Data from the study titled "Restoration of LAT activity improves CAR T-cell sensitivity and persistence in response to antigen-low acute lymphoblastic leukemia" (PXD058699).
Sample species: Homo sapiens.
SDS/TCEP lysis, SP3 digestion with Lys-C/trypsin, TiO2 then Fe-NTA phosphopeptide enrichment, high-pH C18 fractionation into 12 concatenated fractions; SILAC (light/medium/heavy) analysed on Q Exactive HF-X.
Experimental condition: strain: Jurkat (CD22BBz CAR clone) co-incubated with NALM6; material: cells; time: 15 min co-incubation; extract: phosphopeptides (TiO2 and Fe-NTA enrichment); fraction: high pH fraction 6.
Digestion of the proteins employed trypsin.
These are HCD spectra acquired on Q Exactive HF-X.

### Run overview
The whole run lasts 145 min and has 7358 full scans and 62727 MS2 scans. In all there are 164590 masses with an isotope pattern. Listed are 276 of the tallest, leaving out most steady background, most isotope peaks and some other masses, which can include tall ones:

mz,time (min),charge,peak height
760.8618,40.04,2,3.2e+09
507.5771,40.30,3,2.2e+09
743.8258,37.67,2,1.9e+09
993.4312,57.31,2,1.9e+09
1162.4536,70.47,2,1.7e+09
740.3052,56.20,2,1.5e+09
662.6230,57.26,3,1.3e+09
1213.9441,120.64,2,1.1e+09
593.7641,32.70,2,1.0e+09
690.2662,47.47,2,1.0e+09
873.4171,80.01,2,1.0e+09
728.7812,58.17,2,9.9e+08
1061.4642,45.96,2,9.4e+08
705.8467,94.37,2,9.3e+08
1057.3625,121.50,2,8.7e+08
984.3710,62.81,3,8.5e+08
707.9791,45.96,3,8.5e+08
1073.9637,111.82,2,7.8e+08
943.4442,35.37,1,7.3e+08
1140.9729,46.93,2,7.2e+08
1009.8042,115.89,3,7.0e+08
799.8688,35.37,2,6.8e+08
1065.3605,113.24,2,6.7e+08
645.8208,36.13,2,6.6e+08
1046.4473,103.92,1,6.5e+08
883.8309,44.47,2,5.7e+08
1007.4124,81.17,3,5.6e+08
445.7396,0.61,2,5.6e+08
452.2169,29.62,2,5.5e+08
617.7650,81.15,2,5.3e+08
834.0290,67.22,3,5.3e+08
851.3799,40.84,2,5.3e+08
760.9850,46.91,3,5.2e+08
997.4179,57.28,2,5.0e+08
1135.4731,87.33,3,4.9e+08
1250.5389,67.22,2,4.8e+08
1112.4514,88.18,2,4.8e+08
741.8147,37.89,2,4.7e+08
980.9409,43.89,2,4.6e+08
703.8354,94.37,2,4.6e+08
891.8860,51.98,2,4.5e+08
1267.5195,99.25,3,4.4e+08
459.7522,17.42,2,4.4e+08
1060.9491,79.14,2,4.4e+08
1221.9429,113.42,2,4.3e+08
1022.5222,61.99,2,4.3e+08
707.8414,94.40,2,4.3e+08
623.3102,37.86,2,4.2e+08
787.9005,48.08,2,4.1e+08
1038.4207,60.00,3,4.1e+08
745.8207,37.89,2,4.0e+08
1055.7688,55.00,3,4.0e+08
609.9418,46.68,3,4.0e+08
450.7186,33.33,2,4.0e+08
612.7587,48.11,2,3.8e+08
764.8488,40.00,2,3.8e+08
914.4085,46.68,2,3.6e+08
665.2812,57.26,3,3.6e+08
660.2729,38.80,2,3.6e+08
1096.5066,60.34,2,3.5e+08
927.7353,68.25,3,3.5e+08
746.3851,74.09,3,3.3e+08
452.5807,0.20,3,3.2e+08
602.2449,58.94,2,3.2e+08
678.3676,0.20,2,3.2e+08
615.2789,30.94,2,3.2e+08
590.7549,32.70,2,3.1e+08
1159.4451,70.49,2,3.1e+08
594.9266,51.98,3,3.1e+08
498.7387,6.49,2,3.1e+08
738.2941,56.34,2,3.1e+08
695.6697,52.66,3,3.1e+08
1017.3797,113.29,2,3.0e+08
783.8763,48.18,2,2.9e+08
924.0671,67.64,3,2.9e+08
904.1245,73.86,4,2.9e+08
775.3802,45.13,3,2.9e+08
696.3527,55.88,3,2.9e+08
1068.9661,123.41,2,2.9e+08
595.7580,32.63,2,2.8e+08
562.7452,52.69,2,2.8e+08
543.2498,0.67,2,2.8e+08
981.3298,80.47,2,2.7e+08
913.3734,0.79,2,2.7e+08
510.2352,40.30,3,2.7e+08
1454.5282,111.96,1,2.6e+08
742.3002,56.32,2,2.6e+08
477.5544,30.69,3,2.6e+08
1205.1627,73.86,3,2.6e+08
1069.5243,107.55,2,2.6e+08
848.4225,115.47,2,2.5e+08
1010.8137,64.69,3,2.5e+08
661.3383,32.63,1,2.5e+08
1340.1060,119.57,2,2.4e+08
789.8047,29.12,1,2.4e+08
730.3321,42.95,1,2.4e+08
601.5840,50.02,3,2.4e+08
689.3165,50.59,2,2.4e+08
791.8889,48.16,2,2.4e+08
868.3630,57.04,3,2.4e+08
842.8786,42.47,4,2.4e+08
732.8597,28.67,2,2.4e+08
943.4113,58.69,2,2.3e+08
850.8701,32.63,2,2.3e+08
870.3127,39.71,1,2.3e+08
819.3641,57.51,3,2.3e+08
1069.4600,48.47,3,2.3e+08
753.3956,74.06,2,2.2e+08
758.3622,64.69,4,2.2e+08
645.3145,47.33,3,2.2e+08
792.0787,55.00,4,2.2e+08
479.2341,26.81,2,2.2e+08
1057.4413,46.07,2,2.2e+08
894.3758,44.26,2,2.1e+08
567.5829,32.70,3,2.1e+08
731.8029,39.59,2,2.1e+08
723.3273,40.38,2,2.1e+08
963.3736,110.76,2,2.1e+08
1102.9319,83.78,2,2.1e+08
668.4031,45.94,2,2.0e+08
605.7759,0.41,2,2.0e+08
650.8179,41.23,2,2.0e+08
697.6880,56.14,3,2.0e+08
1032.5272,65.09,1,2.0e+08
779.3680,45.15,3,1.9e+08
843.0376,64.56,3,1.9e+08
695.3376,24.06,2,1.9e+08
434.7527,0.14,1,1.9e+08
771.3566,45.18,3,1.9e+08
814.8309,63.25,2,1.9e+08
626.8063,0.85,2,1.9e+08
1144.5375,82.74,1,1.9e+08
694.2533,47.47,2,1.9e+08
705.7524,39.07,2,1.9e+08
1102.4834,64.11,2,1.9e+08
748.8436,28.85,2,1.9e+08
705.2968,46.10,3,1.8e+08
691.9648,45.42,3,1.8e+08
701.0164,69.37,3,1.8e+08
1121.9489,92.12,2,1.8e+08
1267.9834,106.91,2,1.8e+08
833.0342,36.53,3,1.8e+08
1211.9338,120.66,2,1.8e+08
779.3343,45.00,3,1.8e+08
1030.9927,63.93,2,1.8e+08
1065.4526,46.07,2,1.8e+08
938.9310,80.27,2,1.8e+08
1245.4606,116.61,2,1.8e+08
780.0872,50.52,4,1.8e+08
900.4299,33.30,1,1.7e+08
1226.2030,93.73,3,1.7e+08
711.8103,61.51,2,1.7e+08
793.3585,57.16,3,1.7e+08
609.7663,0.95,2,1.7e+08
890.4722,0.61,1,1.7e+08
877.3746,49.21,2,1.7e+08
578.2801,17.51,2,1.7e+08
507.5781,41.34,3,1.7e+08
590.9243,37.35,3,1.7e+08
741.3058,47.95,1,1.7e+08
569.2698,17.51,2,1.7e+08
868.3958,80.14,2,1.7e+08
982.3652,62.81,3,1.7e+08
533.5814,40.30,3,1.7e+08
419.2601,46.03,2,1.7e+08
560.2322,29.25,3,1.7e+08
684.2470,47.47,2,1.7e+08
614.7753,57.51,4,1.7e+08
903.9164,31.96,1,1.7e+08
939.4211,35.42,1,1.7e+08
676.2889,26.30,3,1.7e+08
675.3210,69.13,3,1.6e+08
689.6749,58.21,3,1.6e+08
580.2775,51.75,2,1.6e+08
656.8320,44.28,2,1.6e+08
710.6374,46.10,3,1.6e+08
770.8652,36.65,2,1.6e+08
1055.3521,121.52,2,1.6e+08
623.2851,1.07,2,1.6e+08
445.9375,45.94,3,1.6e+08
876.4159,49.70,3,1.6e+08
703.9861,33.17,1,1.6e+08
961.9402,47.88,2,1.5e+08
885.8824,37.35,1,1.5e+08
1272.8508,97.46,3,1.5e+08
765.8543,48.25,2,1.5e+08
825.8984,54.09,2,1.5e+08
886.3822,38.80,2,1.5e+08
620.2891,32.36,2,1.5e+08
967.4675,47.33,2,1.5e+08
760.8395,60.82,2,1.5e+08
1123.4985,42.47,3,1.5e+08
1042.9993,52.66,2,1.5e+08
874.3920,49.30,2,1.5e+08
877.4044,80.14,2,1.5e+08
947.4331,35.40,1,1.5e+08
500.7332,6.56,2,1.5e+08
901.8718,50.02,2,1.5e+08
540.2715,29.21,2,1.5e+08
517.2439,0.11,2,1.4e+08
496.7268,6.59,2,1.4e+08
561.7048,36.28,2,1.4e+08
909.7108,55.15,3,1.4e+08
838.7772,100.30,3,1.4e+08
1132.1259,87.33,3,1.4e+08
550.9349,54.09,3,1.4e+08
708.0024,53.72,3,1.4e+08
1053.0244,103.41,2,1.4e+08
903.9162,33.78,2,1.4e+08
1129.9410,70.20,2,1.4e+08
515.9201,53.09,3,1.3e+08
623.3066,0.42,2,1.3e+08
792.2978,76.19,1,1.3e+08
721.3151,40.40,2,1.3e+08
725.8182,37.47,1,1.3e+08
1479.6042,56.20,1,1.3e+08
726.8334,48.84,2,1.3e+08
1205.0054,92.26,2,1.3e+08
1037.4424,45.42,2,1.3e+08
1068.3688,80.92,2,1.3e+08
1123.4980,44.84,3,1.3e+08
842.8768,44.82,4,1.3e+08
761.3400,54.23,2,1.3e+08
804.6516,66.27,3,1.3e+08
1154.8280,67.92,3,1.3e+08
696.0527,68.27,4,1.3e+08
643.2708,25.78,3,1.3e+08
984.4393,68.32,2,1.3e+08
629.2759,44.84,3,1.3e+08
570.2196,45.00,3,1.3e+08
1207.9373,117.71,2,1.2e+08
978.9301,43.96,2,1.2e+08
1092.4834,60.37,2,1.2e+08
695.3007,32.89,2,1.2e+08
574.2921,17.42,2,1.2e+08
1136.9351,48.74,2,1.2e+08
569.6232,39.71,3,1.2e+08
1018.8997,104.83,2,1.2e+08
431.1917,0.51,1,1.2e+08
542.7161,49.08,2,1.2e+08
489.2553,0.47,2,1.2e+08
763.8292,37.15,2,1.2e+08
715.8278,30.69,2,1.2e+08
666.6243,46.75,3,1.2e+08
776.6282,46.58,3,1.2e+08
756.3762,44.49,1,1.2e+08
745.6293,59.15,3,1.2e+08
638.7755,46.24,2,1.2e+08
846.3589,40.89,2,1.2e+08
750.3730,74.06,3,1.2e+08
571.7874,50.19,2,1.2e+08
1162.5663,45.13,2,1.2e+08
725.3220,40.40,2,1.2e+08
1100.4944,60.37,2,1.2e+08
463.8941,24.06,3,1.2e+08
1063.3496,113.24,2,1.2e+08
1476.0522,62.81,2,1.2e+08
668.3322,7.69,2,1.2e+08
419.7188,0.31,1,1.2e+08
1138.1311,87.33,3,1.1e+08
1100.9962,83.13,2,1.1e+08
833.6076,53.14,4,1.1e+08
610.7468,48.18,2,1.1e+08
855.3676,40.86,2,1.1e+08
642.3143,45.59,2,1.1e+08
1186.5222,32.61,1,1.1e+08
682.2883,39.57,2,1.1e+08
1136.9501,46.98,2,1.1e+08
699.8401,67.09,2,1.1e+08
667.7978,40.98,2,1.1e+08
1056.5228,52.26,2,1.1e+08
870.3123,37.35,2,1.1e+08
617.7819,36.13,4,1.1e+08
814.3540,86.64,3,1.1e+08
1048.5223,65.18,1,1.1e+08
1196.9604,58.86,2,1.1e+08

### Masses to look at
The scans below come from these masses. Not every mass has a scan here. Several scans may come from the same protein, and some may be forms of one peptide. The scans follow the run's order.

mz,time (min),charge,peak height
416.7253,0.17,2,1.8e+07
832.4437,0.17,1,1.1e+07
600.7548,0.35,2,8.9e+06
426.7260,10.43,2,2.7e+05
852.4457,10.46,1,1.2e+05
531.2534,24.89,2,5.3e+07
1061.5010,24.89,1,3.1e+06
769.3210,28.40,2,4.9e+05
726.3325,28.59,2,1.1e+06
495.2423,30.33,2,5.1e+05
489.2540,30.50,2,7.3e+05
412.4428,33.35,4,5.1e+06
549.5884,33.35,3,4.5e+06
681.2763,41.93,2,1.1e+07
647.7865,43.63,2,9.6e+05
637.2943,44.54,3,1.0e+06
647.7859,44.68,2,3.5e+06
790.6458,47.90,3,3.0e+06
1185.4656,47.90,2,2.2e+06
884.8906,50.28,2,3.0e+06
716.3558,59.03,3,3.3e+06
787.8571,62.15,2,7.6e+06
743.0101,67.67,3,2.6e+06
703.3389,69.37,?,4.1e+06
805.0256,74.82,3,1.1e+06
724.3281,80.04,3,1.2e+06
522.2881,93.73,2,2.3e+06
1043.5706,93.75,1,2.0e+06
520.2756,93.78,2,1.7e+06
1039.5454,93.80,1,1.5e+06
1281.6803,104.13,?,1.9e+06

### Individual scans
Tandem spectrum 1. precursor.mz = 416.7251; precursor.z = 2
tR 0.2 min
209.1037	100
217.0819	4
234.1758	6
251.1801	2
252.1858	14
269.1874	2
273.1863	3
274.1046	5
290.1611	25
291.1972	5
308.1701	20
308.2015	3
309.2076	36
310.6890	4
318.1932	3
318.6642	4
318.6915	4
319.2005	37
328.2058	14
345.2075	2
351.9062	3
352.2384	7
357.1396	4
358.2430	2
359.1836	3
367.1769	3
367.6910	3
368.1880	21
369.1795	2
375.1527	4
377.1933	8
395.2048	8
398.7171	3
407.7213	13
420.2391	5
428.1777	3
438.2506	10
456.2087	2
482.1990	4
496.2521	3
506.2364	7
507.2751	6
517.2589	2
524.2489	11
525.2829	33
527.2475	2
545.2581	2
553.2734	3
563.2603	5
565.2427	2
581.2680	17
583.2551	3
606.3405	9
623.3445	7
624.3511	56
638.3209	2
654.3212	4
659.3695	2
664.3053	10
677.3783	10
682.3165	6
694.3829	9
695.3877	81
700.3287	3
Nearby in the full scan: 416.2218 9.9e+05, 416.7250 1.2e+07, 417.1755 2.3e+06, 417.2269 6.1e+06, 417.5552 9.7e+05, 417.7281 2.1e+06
Fragment ions:
252.19: y2
309.21: y3
438.25: y4
525.28: y5
624.35: y6
695.39: y7
209.10: b2
308.17: b3
395.20: b4
524.25: b5
581.27: b6
682.32: b7
234.18: y2-H2O
291.20: y3-H2O
420.24: y4-H2O
507.28: y5-H2O
606.34: y6-H2O
677.38: y7-H2O
290.16: b3-H2O
377.19: b4-H2O
506.24: b5-H2O
563.26: b6-H2O
664.31: b7-H2O
496.25: a5
553.27: a6
654.32: a7
407.72: parent-H2O++
217.08: internal SE
274.10: internal SEG
375.15: internal SEGT
Top hit: HAVSEGTK(+4)
Reliability: 0.90
Lower-ranked matches: none

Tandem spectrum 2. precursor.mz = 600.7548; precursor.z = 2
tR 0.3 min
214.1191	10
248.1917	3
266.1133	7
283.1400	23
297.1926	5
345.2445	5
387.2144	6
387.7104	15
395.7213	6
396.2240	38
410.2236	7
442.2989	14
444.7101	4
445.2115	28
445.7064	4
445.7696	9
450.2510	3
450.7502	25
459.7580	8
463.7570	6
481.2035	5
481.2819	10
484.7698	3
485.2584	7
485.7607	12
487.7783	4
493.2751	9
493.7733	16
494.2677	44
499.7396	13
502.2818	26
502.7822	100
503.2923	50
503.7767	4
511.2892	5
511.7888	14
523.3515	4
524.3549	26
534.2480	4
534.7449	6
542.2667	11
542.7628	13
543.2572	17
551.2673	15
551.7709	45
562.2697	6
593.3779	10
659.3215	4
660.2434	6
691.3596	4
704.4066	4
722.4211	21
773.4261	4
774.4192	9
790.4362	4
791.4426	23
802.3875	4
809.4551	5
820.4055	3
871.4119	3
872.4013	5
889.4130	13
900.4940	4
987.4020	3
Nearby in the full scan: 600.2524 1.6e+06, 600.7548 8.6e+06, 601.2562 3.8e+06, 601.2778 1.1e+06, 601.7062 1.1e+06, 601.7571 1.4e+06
Fragment ions:
524.35: y4
691.36: y5
820.41: y6
987.40: y7
214.12: b2
593.38: y5-H3PO4
297.19: y5-H3PO4++
722.42: y6-H3PO4
802.39: y6-H2O
889.41: y7-H3PO4
445.21: y7-H3PO4++
283.14: b3-H3PO4
551.77: parent-H3PO4++
Top hit: NVS(ph)ES(ph)PNR(+6)K(+4)
Reliability: 0.99
Lower-ranked matches: none

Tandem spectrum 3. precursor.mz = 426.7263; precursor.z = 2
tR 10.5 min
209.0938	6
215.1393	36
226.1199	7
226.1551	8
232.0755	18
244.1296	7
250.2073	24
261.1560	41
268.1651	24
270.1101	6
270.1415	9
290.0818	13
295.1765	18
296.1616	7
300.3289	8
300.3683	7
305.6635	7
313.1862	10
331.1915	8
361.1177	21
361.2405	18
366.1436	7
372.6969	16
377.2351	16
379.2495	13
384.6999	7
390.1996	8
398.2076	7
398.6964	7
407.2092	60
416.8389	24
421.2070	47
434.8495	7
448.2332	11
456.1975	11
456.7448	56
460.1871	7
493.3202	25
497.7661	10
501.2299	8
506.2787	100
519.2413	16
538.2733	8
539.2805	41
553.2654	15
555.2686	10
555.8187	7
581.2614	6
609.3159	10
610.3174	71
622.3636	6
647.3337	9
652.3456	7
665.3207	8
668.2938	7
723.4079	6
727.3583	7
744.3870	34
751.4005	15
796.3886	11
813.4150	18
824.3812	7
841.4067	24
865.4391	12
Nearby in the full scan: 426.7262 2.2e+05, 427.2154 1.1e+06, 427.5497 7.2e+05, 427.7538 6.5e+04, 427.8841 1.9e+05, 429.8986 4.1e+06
Fragment ions:
250.21: y2
379.25: y3
539.28: y4
270.14: y4++
610.32: y5
305.66: y5++
723.41: y6
361.24: y3-H2O
296.16: b3-H2O
456.20: b4-H2O
215.14: a2
361.12: internal AC(cam)E
460.19: internal AC(cam)EV
Top hit: ELAC(cam)EVK(+4)
Reliability: 0.99
Lower-ranked matches: none

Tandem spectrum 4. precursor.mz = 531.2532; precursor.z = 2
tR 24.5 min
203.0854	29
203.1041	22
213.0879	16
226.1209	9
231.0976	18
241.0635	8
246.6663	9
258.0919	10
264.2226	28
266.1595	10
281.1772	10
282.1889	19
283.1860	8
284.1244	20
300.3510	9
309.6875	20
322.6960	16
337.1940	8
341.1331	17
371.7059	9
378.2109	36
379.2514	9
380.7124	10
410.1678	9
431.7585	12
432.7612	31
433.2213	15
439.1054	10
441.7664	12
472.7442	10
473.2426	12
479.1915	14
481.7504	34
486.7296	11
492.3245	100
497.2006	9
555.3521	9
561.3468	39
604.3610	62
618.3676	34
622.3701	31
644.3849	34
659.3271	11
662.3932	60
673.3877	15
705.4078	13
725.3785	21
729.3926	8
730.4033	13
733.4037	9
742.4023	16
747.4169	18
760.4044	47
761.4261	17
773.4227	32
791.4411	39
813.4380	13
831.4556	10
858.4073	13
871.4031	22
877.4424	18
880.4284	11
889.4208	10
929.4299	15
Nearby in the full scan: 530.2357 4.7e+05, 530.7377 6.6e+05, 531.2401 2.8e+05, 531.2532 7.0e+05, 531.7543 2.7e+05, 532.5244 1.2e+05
Fragment ions:
282.19: y2
492.32: y4
246.67: y4++
659.33: y5
889.42: y7
561.35: y5-H3PO4
281.18: y5-H3PO4++
662.39: y6-H3PO4
791.44: y7-H3PO4
871.40: y7-H2O
486.73: y8-H2O++
284.12: b3-H2O
479.19: internal TS(ph)PL
Top hit: ATETS(ph)PLTR(+6)
Reliability: 0.99
Lower-ranked matches: none

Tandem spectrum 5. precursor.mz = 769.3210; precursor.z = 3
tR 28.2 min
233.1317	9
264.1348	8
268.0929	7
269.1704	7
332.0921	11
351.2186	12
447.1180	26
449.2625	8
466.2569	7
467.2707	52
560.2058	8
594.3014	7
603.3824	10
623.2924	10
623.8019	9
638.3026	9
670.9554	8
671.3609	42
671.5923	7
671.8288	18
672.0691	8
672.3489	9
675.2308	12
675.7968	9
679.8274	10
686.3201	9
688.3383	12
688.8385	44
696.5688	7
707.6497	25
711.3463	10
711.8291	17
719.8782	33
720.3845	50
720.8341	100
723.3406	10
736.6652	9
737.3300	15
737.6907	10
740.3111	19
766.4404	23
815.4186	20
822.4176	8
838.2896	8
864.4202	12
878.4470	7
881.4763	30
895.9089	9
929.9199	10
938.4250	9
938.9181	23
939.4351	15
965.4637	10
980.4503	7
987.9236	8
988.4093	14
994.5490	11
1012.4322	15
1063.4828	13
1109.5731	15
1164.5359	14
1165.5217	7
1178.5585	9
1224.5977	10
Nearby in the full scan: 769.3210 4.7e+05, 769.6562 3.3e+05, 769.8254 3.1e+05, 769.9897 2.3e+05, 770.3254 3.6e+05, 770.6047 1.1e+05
Fragment ions:
351.22: y3
594.30: y5
723.34: y6
822.42: y7
987.92: y18++
740.31: y20+++
1063.48: y10-H3PO4
1164.54: y11-H3PO4
938.92: y18-H3PO4++
1012.43: y19-H3PO4++
980.45: b10-CH4SO
736.67: parent-H3PO4+++
Top hit: SPM(ox)STNSSVHTGS(ph)DVEQDAEK(+4)
Reliability: 0.80
Lower-ranked matches: none

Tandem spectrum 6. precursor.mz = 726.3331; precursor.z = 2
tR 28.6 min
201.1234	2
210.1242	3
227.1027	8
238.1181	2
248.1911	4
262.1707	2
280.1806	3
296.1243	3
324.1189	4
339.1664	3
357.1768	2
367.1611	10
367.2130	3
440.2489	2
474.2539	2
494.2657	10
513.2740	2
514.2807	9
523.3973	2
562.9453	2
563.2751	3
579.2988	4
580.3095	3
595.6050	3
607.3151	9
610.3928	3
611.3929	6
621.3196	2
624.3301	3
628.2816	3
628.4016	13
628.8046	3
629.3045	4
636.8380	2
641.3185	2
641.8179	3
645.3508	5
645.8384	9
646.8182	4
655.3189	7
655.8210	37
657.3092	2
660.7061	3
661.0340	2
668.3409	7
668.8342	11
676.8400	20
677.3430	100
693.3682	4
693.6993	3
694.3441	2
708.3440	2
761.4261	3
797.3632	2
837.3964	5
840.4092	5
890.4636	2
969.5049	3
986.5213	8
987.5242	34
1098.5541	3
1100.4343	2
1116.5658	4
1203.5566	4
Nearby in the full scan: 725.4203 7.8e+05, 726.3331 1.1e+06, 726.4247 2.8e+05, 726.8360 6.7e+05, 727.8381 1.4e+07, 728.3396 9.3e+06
Fragment ions:
280.18: y2
367.21: y3
514.28: y4
629.30: y5
761.43: y6
890.46: y7
987.52: y8
494.27: y8++
1116.57: y9
607.32: y10++
262.17: y2-H2O
969.50: y8-H2O
1098.55: y9-H2O
641.82: y11-H3PO4++
238.12: b3-H3PO4
367.16: b4-H3PO4
840.41: b8-H3PO4
1203.56: b11-H3PO4
677.34: parent-H3PO4++
227.10: internal PE
621.32: internal PEK(+4)DF
Top hit: AS(ph)PEPEK(+4)DFSEK(+4)
Reliability: 0.99
Lower-ranked matches: none

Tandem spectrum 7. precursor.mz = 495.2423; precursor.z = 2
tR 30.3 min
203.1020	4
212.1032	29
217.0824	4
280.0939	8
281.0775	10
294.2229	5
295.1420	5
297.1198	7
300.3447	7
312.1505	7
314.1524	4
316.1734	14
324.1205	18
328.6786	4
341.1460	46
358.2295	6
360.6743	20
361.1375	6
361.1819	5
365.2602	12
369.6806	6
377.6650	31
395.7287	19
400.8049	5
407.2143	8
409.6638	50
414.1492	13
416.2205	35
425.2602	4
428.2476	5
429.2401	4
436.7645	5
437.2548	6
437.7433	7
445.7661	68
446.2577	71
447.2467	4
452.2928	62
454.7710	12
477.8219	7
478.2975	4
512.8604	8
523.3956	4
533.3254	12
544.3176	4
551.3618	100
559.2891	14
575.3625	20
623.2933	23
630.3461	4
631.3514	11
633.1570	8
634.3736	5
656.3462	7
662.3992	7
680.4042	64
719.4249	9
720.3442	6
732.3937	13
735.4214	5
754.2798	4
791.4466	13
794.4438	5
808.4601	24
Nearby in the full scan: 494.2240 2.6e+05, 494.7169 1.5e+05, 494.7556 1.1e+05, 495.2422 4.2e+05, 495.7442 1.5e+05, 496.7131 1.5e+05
Fragment ions:
294.22: y2
365.26: y3
452.29: y4
551.36: y5
680.40: y6
808.46: y7
662.40: y6-H2O
395.73: y7-H2O++
212.10: b2-H3PO4
341.15: b3-H3PO4
446.26: parent-H3PO4++
Top hit: T(ph)QEVSALR(+6)
Reliability: 0.99
Lower-ranked matches: none

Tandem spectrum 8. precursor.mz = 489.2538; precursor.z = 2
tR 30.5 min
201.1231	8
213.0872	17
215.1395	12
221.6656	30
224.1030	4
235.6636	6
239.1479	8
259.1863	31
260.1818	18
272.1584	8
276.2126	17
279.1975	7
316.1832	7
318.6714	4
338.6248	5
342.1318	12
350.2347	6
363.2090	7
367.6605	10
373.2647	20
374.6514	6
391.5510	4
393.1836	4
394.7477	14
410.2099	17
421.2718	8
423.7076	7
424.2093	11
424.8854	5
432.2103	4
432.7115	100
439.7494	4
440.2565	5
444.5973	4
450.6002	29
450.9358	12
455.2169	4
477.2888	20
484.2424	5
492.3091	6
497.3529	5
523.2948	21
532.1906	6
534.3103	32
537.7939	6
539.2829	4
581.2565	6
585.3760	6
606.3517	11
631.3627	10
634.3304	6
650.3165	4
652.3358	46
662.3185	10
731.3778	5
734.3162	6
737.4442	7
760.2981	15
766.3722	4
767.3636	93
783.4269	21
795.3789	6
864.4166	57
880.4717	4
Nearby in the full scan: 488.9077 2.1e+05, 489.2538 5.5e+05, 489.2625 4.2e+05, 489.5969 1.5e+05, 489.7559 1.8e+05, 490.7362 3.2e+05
Fragment ions:
410.21: y3
523.29: y4
652.34: y5
767.36: y6
864.42: y7
432.71: y7++
455.22: b4
393.18: y3-NH3
634.33: y5-H2O
423.71: y7-H2O++
342.13: internal PDE
Top hit: IPDEINDR(+6)
Reliability: 0.99
Lower-ranked matches: none

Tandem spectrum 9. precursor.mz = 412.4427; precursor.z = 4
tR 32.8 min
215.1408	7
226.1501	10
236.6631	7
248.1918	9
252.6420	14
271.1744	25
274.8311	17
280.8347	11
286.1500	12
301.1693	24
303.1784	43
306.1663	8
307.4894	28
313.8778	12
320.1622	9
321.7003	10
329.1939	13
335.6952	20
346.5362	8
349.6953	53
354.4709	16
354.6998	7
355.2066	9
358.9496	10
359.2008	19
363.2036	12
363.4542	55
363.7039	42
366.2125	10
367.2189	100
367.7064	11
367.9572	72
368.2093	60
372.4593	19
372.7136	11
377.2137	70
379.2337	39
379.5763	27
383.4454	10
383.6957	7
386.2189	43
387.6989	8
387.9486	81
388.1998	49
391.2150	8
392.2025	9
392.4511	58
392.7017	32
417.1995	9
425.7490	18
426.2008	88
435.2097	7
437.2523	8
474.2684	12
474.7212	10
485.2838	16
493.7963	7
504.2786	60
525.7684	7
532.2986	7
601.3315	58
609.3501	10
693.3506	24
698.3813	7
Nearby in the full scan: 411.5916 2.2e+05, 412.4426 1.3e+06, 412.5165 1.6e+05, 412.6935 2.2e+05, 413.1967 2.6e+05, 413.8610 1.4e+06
Fragment ions:
367.22: y2
504.28: y3
252.64: y3++
601.33: y4
301.17: y4++
698.38: y5
349.70: y5++
236.66: b3++
320.16: b4++
391.22: y6-H3PO4++
271.17: b4-H3PO4++
335.70: b5-H3PO4++
426.20: b6-H3PO4++
387.95: parent-H3PO4++++
388.20: parent-H3PO4++++ 13C
Top hit: FR(+6)R(+6)S(ph)ET(ph)PPHWR(+6)
Reliability: 0.99
Lower-ranked matches: none

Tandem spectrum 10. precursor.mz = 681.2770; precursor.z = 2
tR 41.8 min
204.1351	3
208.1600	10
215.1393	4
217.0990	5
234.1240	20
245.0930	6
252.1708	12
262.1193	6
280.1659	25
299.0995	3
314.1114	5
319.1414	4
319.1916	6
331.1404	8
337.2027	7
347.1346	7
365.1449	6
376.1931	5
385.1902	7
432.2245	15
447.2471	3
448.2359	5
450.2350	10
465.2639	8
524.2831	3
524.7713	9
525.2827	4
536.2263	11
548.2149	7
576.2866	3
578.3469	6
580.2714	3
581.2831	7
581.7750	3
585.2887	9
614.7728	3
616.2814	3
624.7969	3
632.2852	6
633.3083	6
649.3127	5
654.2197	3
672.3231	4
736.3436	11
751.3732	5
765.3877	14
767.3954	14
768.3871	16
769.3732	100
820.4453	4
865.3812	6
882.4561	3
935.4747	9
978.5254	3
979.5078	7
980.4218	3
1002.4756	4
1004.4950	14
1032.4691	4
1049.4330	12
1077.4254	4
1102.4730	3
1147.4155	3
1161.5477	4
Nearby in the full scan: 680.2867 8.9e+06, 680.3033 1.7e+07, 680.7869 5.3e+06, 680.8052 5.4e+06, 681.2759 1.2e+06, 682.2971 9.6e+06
Fragment ions:
376.19: y3
536.23: y4
649.31: y5
736.34: y6
865.38: y7
980.42: y8
1147.42: y9
215.14: b2
1049.43: y9-H3PO4
632.29: parent-H3PO4++
Top hit: TLS(ph)DESIC(cam)SNR
Reliability: 0.90
Lower-ranked matches: none

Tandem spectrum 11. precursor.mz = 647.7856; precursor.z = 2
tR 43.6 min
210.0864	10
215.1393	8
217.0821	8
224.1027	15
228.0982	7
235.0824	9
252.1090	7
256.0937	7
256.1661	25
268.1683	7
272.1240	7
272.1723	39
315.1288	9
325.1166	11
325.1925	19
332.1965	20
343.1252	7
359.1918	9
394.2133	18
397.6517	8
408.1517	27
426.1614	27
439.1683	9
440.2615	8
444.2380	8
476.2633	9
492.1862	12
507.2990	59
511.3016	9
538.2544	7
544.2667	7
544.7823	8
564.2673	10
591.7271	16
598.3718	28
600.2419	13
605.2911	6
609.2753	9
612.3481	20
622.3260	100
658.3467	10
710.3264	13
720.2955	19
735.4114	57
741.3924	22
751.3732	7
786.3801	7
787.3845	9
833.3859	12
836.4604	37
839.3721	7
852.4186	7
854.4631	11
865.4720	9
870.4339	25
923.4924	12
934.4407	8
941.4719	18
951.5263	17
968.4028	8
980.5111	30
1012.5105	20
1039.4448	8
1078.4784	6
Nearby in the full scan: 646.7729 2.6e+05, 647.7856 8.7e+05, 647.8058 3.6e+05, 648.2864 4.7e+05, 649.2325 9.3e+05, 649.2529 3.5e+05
Fragment ions:
268.17: y2
325.19: y3
492.19: y4
720.30: y6
833.39: y7
934.44: y8
1078.48: y10
217.08: b2
394.21: y4-H3PO4
507.30: y5-H3PO4
622.33: y6-H3PO4
735.41: y7-H3PO4
836.46: y8-H3PO4
923.49: y9-H3PO4
980.51: y10-H3PO4
256.09: b3-H2O
343.13: b4-H2O
215.14: internal TL
359.19: internal GSTL
Top hit: ESGSTLDLS(ph)GSR(+6)
Reliability: 0.98
Lower-ranked matches: none

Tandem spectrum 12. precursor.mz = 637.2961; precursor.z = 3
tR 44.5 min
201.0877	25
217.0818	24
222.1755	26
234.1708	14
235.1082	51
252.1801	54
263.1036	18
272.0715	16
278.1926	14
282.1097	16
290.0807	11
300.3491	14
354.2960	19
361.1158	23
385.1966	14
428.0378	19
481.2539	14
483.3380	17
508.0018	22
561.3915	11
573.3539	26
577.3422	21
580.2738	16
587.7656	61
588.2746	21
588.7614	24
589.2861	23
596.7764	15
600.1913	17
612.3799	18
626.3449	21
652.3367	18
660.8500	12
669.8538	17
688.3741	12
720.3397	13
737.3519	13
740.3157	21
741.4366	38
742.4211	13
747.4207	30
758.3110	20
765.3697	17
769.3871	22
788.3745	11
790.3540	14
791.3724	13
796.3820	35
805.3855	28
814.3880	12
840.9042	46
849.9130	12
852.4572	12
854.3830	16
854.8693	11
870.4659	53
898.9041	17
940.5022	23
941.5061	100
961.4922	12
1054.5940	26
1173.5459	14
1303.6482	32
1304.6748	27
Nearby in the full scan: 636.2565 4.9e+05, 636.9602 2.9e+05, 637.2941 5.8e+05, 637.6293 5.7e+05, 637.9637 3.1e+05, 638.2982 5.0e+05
Fragment ions:
222.18: y2
354.30: y3
483.34: y4
612.38: y5
870.47: y7
941.51: y8
1054.59: y9
898.90: y15++
852.46: y7-H2O
626.34: y11-H3PO4++
669.85: y12-H3PO4++
790.35: y13-NH3++
814.39: y14-H3PO4++
854.38: y14-H2O++
854.87: y14-NH3++
849.91: y15-H3PO4++
758.31: b7-H3PO4
361.12: internal AEC(cam)
Top hit: IAEC(cam)SS(ph)QLAEEEEK(+4)AK(+4)
Reliability: 0.75
Lower-ranked matches: IAEC(cam)S(ph)SQLAEEEEK(+4)AK(+4) (prob. 0.20)

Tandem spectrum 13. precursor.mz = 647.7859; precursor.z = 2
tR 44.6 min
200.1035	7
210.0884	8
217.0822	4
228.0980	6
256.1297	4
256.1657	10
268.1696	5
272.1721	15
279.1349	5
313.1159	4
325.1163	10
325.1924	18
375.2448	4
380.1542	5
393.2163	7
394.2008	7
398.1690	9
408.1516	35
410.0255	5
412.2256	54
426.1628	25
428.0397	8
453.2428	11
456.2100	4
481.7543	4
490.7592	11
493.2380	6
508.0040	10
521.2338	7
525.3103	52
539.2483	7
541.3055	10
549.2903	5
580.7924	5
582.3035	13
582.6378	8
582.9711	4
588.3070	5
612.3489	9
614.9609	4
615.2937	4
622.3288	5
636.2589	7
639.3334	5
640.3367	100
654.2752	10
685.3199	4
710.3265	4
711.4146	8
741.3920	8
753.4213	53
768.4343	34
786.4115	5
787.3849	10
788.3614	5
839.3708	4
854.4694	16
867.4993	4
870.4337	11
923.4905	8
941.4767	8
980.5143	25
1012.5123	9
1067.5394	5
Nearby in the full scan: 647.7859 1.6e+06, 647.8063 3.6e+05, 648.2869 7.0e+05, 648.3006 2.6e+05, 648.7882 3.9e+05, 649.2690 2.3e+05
Same precursor as scan 11. A modification may sit on another residue here, which would move the fragments between the two sites. Shared peaks include that scan's b2, y2 and y3.
Fragment ions:
268.17: y2
325.19: y3
412.23: y4
525.31: y5
640.34: y6
753.42: y7
854.47: y8
217.08: b2
622.33: y6-H2O
923.49: y9-H3PO4
980.51: y10-H3PO4
490.76: y10-H3PO4++
1067.54: y11-H3PO4
Top hit: ESGS(ph)TLDLSGSR(+6)
Reliability: 0.98
Lower-ranked matches: none

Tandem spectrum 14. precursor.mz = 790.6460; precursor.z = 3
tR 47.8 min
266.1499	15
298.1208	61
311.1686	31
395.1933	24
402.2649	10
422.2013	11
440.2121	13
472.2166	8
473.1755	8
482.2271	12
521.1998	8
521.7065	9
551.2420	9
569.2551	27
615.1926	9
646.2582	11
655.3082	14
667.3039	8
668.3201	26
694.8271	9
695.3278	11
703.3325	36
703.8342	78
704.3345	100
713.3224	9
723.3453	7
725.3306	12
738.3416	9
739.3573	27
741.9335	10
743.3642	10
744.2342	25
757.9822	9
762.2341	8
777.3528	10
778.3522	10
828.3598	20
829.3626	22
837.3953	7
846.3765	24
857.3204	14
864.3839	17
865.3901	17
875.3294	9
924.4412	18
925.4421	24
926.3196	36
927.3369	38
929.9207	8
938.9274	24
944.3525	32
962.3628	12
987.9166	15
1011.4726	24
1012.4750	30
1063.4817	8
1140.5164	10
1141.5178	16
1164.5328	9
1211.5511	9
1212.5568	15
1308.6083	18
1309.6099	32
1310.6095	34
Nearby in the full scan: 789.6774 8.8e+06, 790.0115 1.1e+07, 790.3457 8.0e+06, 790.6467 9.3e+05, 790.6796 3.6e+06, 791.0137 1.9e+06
Fragment ions:
723.35: y6
987.92: y18++
1063.48: y10-H3PO4
1164.53: y11-H3PO4
938.93: y18-H3PO4++
298.12: b3-H3PO4
757.98: parent-H3PO4+++
Top hit: S(ph)PMSTNSSVHTGS(ph)DVEQDAEK(+4)
Reliability: 0.45
Lower-ranked matches: S(ph)PMSTNSSVHT(ph)GSDVEQDAEK(+4) (prob. 0.05)

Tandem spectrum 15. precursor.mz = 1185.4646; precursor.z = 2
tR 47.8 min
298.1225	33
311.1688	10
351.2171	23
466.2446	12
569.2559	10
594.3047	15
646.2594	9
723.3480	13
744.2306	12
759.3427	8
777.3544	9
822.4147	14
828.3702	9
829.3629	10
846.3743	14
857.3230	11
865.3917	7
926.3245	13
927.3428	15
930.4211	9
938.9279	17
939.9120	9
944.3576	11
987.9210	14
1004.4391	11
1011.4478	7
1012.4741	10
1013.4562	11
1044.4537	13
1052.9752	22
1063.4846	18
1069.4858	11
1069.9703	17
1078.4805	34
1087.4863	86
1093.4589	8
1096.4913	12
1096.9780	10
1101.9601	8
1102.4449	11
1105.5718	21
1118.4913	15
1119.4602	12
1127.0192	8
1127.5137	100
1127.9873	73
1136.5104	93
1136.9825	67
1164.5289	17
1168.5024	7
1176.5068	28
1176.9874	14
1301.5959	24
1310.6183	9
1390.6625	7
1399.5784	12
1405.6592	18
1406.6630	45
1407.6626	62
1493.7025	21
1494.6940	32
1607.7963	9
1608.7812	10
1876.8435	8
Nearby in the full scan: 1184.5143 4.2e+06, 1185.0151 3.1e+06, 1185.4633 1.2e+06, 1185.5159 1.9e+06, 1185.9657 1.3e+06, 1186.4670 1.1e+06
Fragment ions:
351.22: y3
466.24: y4
594.30: y5
723.35: y6
822.41: y7
1399.58: y12
987.92: y18++
1101.96: y20++
1063.48: y10-H3PO4
1164.53: y11-H3PO4
1301.60: y12-H3PO4
1876.84: y18-H3PO4
938.93: y18-H3PO4++
1004.44: y19-H3PO4++
1052.98: y20-H3PO4++
1093.46: y20-NH3++
298.12: b3-H3PO4
1168.50: b12-H3PO4
Top hit: S(ph)PMSTNSSVHTGS(ph)DVEQDAEK(+4)
Reliability: 0.95
Lower-ranked matches: none

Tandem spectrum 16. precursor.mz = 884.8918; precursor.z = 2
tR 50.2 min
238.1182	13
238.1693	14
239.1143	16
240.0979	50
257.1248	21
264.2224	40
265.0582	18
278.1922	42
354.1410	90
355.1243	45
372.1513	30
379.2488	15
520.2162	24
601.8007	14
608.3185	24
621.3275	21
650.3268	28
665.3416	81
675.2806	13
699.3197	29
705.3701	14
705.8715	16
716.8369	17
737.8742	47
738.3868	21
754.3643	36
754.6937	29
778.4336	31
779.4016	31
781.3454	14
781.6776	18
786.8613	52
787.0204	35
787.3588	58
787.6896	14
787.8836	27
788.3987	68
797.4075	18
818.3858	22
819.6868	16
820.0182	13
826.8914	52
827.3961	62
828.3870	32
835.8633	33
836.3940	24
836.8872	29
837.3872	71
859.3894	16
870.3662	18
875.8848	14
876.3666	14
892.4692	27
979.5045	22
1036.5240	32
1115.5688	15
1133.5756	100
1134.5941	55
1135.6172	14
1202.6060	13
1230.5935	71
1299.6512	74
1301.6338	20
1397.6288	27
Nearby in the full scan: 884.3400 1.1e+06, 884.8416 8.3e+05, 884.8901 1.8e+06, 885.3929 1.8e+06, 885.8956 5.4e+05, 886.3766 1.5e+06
Fragment ions:
264.22: y2
379.25: y3
608.32: y6
665.34: y7
778.43: y8
892.47: y9
979.50: y10
1036.52: y11
1133.58: y12
1397.63: y14
699.32: y14++
257.12: b2
372.15: b3
1115.57: y12-H2O
1202.61: y13-H3PO4
601.80: y13-H3PO4++
1299.65: y14-H3PO4
650.33: y14-H3PO4++
239.11: b2-H2O
240.10: b2-NH3
354.14: b3-H2O
355.12: b3-NH3
875.88: parent-H2O++
265.06: internal PS(ph)
Top hit: QQDPS(ph)PGSNLGGGDDLK(+4)
Reliability: 0.99
Lower-ranked matches: none

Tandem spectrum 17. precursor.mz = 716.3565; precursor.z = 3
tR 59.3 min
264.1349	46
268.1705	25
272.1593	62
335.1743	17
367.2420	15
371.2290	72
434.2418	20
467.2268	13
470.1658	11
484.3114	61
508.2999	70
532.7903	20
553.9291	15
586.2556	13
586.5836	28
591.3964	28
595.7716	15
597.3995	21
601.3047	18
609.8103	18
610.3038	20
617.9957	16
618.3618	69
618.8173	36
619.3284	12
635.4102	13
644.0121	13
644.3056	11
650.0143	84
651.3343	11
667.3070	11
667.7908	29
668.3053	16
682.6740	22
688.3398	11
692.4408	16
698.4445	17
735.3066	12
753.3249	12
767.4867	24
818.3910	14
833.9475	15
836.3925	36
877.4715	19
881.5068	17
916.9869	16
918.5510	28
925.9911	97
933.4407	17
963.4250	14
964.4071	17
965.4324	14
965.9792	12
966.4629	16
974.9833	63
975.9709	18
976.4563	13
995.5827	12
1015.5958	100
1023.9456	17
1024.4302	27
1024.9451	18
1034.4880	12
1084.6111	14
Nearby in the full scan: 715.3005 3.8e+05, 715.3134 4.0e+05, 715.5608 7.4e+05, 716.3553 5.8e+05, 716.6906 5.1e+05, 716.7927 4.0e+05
Fragment ions:
591.40: y5
692.44: y6
918.55: y8
1015.60: y9
508.30: y9++
974.98: y18++
682.67: y19+++
933.44: b18++
1084.61: y10-H3PO4
833.95: y16-H3PO4++
877.47: y17-H3PO4++
925.99: y18-H3PO4++
965.98: y18-H2O++
966.46: y18-NH3++
1034.49: b11-H3PO4
268.17: a3
Top hit: TPPSTTVGSHS(ph)PPETPVLTR(+6)
Reliability: 0.50
Lower-ranked matches: TPPSTT(ph)VGSHSPPETPVLTR(+6) (prob. 0.15); TPPSTTVGS(ph)HSPPETPVLTR(+6) (prob. 0.15); TPPST(ph)TVGSHSPPETPVLTR(+6) (prob. 0.05)

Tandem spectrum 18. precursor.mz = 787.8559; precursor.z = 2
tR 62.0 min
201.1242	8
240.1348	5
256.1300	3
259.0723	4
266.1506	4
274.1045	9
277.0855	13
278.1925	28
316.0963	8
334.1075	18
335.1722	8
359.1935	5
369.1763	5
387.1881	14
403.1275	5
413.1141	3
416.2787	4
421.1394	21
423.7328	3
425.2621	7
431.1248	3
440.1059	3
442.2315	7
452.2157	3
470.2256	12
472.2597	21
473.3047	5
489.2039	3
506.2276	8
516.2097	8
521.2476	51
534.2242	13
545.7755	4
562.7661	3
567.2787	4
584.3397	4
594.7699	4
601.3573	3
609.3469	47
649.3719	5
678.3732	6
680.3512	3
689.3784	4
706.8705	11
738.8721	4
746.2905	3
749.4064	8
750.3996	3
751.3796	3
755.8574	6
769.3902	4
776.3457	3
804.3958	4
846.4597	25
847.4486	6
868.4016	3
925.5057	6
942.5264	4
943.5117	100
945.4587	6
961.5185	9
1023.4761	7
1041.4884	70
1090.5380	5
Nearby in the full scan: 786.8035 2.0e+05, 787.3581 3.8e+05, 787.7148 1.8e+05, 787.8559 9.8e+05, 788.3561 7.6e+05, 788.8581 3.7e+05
Fragment ions:
278.19: y2
425.26: y3
609.35: y5
776.35: y6
1041.49: y9
521.25: y9++
594.77: y10++
201.12: b2
387.19: b4
534.22: b5
678.37: y6-H3PO4
749.41: y7-H3PO4
846.46: y8-H3PO4
423.73: y8-H3PO4++
943.51: y9-H3PO4
1023.48: y9-H2O
472.26: y9-H3PO4++
1090.54: y10-H3PO4
545.78: y10-H3PO4++
562.77: y10-CH4SO++
240.13: b3-H2O
369.18: b4-H2O
470.23: b5-CH4SO
516.21: b5-H2O
567.28: b6-CH4SO
359.19: a4
506.23: a5
738.87: parent-H3PO4++
755.86: parent-CH4SO++
266.15: internal PPA
274.10: internal SGE
277.09: internal EM(ox)
316.10: internal GEM(ox)-H2O
334.11: internal GEM(ox)
421.14: internal SGEM(ox)
Top hit: LSGEM(ox)PPAS(ph)PSFPR(+6)
Reliability: 0.99
Lower-ranked matches: none

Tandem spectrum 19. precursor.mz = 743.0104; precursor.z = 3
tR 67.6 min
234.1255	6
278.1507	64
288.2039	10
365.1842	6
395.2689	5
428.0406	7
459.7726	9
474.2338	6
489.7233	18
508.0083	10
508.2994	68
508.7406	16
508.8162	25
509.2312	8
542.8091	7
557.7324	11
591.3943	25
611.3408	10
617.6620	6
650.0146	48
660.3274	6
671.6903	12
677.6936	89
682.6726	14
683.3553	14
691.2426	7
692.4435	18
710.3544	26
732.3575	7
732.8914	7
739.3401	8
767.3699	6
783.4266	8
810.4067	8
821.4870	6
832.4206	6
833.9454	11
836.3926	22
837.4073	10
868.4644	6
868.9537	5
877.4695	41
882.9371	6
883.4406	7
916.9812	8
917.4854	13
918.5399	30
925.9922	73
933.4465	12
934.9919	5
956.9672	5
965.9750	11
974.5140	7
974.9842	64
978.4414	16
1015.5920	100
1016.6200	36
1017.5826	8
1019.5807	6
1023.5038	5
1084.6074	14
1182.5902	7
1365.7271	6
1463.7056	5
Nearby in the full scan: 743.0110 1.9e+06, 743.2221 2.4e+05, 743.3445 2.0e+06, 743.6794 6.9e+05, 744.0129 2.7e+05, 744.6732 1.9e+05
Fragment ions:
395.27: y3
591.39: y5
692.44: y6
821.49: y7
918.54: y8
459.77: y8++
1015.59: y9
508.30: y9++
1182.59: y10
660.33: y11++
1463.71: y13
732.36: y13++
832.42: y15++
882.94: y16++
974.98: y18++
1023.50: y19++
682.67: y19+++
1084.61: y10-H3PO4
542.81: y10-H3PO4++
611.34: y11-H3PO4++
1365.73: y13-H3PO4
783.43: y15-H3PO4++
833.95: y16-H3PO4++
877.47: y17-H3PO4++
925.99: y18-H3PO4++
965.98: y18-H2O++
974.51: y19-H3PO4++
278.15: b3-H3PO4
365.18: b4-H3PO4
810.41: b9-H3PO4
474.23: b10-H3PO4++
557.73: b11-H3PO4++
710.35: parent-H3PO4+++
883.44: y16++ 13C
Top hit: T(ph)PPSTTVGSHS(ph)PPETPVLTR(+6)
Reliability: 0.99
Lower-ranked matches: none

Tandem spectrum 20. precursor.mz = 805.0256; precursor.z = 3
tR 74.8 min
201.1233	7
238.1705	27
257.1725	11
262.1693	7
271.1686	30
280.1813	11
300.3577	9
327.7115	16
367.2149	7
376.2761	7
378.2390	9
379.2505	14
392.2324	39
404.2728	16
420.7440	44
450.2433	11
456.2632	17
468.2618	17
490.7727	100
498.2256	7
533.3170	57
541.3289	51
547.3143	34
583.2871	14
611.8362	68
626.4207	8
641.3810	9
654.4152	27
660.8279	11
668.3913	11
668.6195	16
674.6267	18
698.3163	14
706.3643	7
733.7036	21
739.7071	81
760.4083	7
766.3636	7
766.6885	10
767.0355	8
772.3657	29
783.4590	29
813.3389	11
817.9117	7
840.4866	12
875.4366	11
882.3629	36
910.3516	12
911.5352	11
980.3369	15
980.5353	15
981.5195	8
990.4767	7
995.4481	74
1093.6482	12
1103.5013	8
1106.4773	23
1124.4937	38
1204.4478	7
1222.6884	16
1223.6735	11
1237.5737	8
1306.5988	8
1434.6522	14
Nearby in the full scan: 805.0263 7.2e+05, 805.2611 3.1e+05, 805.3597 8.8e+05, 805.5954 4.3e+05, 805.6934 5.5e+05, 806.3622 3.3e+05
Fragment ions:
238.17: y2
367.21: y3
468.26: y4
583.29: y5
698.32: y6
813.34: y7
980.34: y8
404.27: b3
541.33: b4
271.17: b4++
654.42: b5
327.71: b5++
783.46: b6
392.23: b6++
840.49: b7
420.74: b7++
456.26: b8++
660.83: b11++
882.36: y8-H3PO4
995.45: y9-H3PO4
498.23: y9-H3PO4++
1124.49: y10-H3PO4
1204.45: y10-H2O
1237.57: y11-H3PO4
980.54: b9-H3PO4
490.77: b9-H3PO4++
547.31: b10-H3PO4++
611.84: b11-H3PO4++
376.28: a3
626.42: a5
772.37: parent-H3PO4+++
Top hit: R(+6)QLHLEGAS(ph)LELS(ph)DDDTESK(+4)
Reliability: 0.99
Lower-ranked matches: none

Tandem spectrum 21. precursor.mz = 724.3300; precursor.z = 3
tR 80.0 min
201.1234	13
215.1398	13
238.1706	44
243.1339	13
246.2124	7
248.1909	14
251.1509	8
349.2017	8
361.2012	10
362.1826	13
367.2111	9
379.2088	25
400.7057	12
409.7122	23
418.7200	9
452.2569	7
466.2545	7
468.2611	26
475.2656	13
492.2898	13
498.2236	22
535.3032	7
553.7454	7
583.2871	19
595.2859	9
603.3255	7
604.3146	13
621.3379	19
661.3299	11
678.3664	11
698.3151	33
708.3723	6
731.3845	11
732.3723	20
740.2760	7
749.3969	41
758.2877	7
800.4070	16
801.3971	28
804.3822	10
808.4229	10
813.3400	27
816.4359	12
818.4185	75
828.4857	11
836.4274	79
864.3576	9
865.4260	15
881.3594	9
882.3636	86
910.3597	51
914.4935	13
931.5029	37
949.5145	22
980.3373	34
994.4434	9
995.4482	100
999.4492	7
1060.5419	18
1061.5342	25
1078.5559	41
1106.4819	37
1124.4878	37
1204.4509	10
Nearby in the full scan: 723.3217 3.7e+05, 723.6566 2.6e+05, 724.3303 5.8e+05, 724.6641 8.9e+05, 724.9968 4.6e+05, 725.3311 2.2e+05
Relative to scan 20, the neutral mass is about 242.09 Da lighter. The peaks in common include that scan's y2, y3, y4, y5, y6, y7 and y8.
Fragment ions:
238.17: y2
367.21: y3
468.26: y4
583.29: y5
698.32: y6
813.34: y7
980.34: y8
379.21: b3
492.29: b4
621.34: b5
678.37: b6
749.40: b7
836.43: b8
418.72: b8++
949.51: b9
475.27: b9++
1078.56: b10
349.20: y3-H2O
882.36: y8-H3PO4
995.45: y9-H3PO4
498.22: y9-H3PO4++
1124.49: y10-H3PO4
1204.45: y10-H2O
361.20: b3-H2O
362.18: b3-NH3
603.33: b5-H2O
604.31: b5-NH3
661.33: b6-NH3
731.38: b7-H2O
732.37: b7-NH3
818.42: b8-H2O
409.71: b8-H2O++
931.50: b9-H2O
466.25: b9-H2O++
1060.54: b10-H2O
1061.53: b10-NH3
201.12: internal SL
215.14: internal LE-CO
243.13: internal LE
251.15: internal LH
Top hit: QLHLEGASLELS(ph)DDDTESK(+4)
Reliability: 0.99
Lower-ranked matches: none

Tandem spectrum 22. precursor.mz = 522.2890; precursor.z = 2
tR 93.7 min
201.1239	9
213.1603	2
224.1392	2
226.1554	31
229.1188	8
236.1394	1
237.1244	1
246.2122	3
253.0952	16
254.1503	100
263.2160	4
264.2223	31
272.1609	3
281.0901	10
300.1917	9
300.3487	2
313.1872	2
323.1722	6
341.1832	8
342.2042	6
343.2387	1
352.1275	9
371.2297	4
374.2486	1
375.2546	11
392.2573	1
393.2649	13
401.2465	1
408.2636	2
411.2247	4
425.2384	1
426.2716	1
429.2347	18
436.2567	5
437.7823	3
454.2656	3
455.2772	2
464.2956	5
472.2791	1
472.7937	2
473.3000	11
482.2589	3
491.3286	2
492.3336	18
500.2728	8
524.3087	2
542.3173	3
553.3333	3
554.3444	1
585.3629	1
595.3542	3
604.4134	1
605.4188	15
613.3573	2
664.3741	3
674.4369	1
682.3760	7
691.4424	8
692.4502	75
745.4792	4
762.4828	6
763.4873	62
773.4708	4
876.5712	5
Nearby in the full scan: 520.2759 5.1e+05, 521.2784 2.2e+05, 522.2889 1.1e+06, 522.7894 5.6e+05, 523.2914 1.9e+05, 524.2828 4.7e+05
Fragment ions:
264.22: y2
393.26: y3
492.33: y4
605.42: y5
692.45: y6
763.49: y7
876.57: y8
281.09: b2
352.13: b3
246.21: y2-H2O
375.25: y3-H2O
674.44: y6-H2O
745.48: y7-H2O
254.15: b3-H3PO4
341.18: b4-H3PO4
454.27: b5-H3PO4
553.33: b6-H3PO4
682.38: b7-H3PO4
253.10: a2
473.30: parent-H3PO4++
201.12: internal SL
213.16: internal LV
229.12: internal VE
272.16: internal LAS
300.19: internal SLV
342.20: internal LVE
371.23: internal ASLV
429.23: internal SLVE
Top hit: S(ph)LASLVEIK(+4)
Reliability: 0.99
Lower-ranked matches: none

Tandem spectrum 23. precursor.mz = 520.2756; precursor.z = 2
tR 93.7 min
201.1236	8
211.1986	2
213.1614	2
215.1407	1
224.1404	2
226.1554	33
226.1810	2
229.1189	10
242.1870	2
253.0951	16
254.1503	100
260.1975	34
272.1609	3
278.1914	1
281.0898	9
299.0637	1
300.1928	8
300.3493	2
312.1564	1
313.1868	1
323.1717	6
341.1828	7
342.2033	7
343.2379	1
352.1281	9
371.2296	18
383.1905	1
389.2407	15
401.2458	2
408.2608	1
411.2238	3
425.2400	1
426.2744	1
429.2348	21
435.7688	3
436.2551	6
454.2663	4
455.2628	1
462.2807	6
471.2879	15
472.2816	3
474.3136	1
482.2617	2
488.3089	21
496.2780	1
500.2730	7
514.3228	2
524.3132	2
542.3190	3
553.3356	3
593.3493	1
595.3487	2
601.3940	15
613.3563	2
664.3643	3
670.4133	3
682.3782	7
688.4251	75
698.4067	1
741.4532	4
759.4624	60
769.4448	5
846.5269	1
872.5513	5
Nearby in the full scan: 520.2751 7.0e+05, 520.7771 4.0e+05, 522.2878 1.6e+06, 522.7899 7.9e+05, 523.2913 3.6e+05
Relative to scan 22, the neutral mass is about 4.03 Da lighter. The peaks in common include that scan's b2 and b3. Shifted by that mass: scan 22's y2 to 260.20, y3 to 389.24, y4 to 488.31, y5 to 601.39, y6 to 688.43.
Fragment ions:
260.20: y2
389.24: y3
488.31: y4
601.39: y5
688.43: y6
759.46: y7
872.55: y8
281.09: b2
352.13: b3
242.19: y2-H2O
371.23: y3-H2O
670.41: y6-H2O
741.45: y7-H2O
254.15: b3-H3PO4
341.18: b4-H3PO4
454.27: b5-H3PO4
553.34: b6-H3PO4
682.38: b7-H3PO4
253.10: a2
471.29: parent-H3PO4++
201.12: internal SL
213.16: internal LV
229.12: internal VE
272.16: internal LAS
300.19: internal SLV
342.20: internal LVE
429.23: internal SLVE
Top hit: S(ph)LASLVEIK
Reliability: 0.99
Lower-ranked matches: none

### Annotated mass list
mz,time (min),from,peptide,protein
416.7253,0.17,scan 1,HAVSEGTK(+4),H2BC26 (or a close relative)
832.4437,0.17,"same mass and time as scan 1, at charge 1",HAVSEGTK(+4),H2BC26 (or a close relative)
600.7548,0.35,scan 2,NVS(ph)ES(ph)PNR(+6)K(+4),PPIG
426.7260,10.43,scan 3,ELAC(cam)EVK(+4),MYH10
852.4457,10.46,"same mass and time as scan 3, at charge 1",ELAC(cam)EVK(+4),MYH10
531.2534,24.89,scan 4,ATETS(ph)PLTR(+6),KIF21B
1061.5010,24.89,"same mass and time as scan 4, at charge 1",ATETS(ph)PLTR(+6),KIF21B
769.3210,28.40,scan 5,SPM(ox)STNSSVHTGS(ph)DVEQDAEK(+4) (uncertain),"ZMYND8, if the peptide is right"
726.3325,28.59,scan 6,AS(ph)PEPEK(+4)DFSEK(+4),ZMYND8
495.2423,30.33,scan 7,T(ph)QEVSALR(+6),KIF21B
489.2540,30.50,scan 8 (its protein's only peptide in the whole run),IPDEINDR(+6),PDCD10 (rests on one peptide)
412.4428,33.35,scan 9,FR(+6)R(+6)S(ph)ET(ph)PPHWR(+6),PPIG
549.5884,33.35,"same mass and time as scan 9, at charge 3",FR(+6)R(+6)S(ph)ET(ph)PPHWR(+6),PPIG
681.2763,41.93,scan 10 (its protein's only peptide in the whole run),TLS(ph)DESIC(cam)SNR,SIPA1L2 (rests on one peptide)
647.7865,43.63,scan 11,ESGSTLDLS(ph)GSR(+6),ZMYND8
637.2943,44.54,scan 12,IAEC(cam)SS(ph)QLAEEEEK(+4)AK(+4) (site uncertain),MYH10
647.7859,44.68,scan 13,ESGS(ph)TLDLSGSR(+6),ZMYND8
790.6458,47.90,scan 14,S(ph)PMSTNSSVHTGS(ph)DVEQDAEK(+4) (only a guess),"ZMYND8, if the peptide is right"
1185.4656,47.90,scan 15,S(ph)PMSTNSSVHTGS(ph)DVEQDAEK(+4),ZMYND8
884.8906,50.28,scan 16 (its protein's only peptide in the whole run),QQDPS(ph)PGSNLGGGDDLK(+4),CBFB (rests on one peptide)
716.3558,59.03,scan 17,TPPSTTVGSHS(ph)PPETPVLTR(+6) (site uncertain),ZMYND8
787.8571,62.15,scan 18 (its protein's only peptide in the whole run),LSGEM(ox)PPAS(ph)PSFPR(+6),L3MBTL3 (rests on one peptide)
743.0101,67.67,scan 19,T(ph)PPSTTVGSHS(ph)PPETPVLTR(+6),ZMYND8
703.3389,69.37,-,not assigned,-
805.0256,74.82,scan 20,R(+6)QLHLEGAS(ph)LELS(ph)DDDTESK(+4),MYH10
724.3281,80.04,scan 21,QLHLEGASLELS(ph)DDDTESK(+4),MYH10
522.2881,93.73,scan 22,S(ph)LASLVEIK(+4),KIF21B
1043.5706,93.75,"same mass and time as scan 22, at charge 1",S(ph)LASLVEIK(+4),KIF21B
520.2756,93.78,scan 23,S(ph)LASLVEIK,KIF21B
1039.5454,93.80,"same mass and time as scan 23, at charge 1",S(ph)LASLVEIK,KIF21B
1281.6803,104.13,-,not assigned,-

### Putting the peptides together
- Scans 2 and 9: 2 peptides of Peptidyl-prolyl cis-trans isomerase G (PPIG, Q13427). These scans cover residues 353-363 and 411-419 of its 754 residues.
- Scans 3, 12, 20 and 21: 4 peptides of Myosin-10 (MYH10, P35580). These scans cover residues 1008-1023, 1235-1241 and 1944-1963 of its 1976 residues.
- Scans 4, 7, 22 and 23: 3 peptides of Kinesin-like protein KIF21B (KIF21B, O75037). These scans cover residues 816-823, 1167-1175 and 1211-1219 of its 1637 residues.
- Scans 6, 11, 13, 15, 17 and 19: 4 peptides of MYND-type zinc finger-containing chromatin reader ZMYND8 (ZMYND8, Q9ULU4). These scans cover residues 432-452, 667-678, 746-765 and 1116-1127 of its 1186 residues. Scans 5 and 14 may belong here too.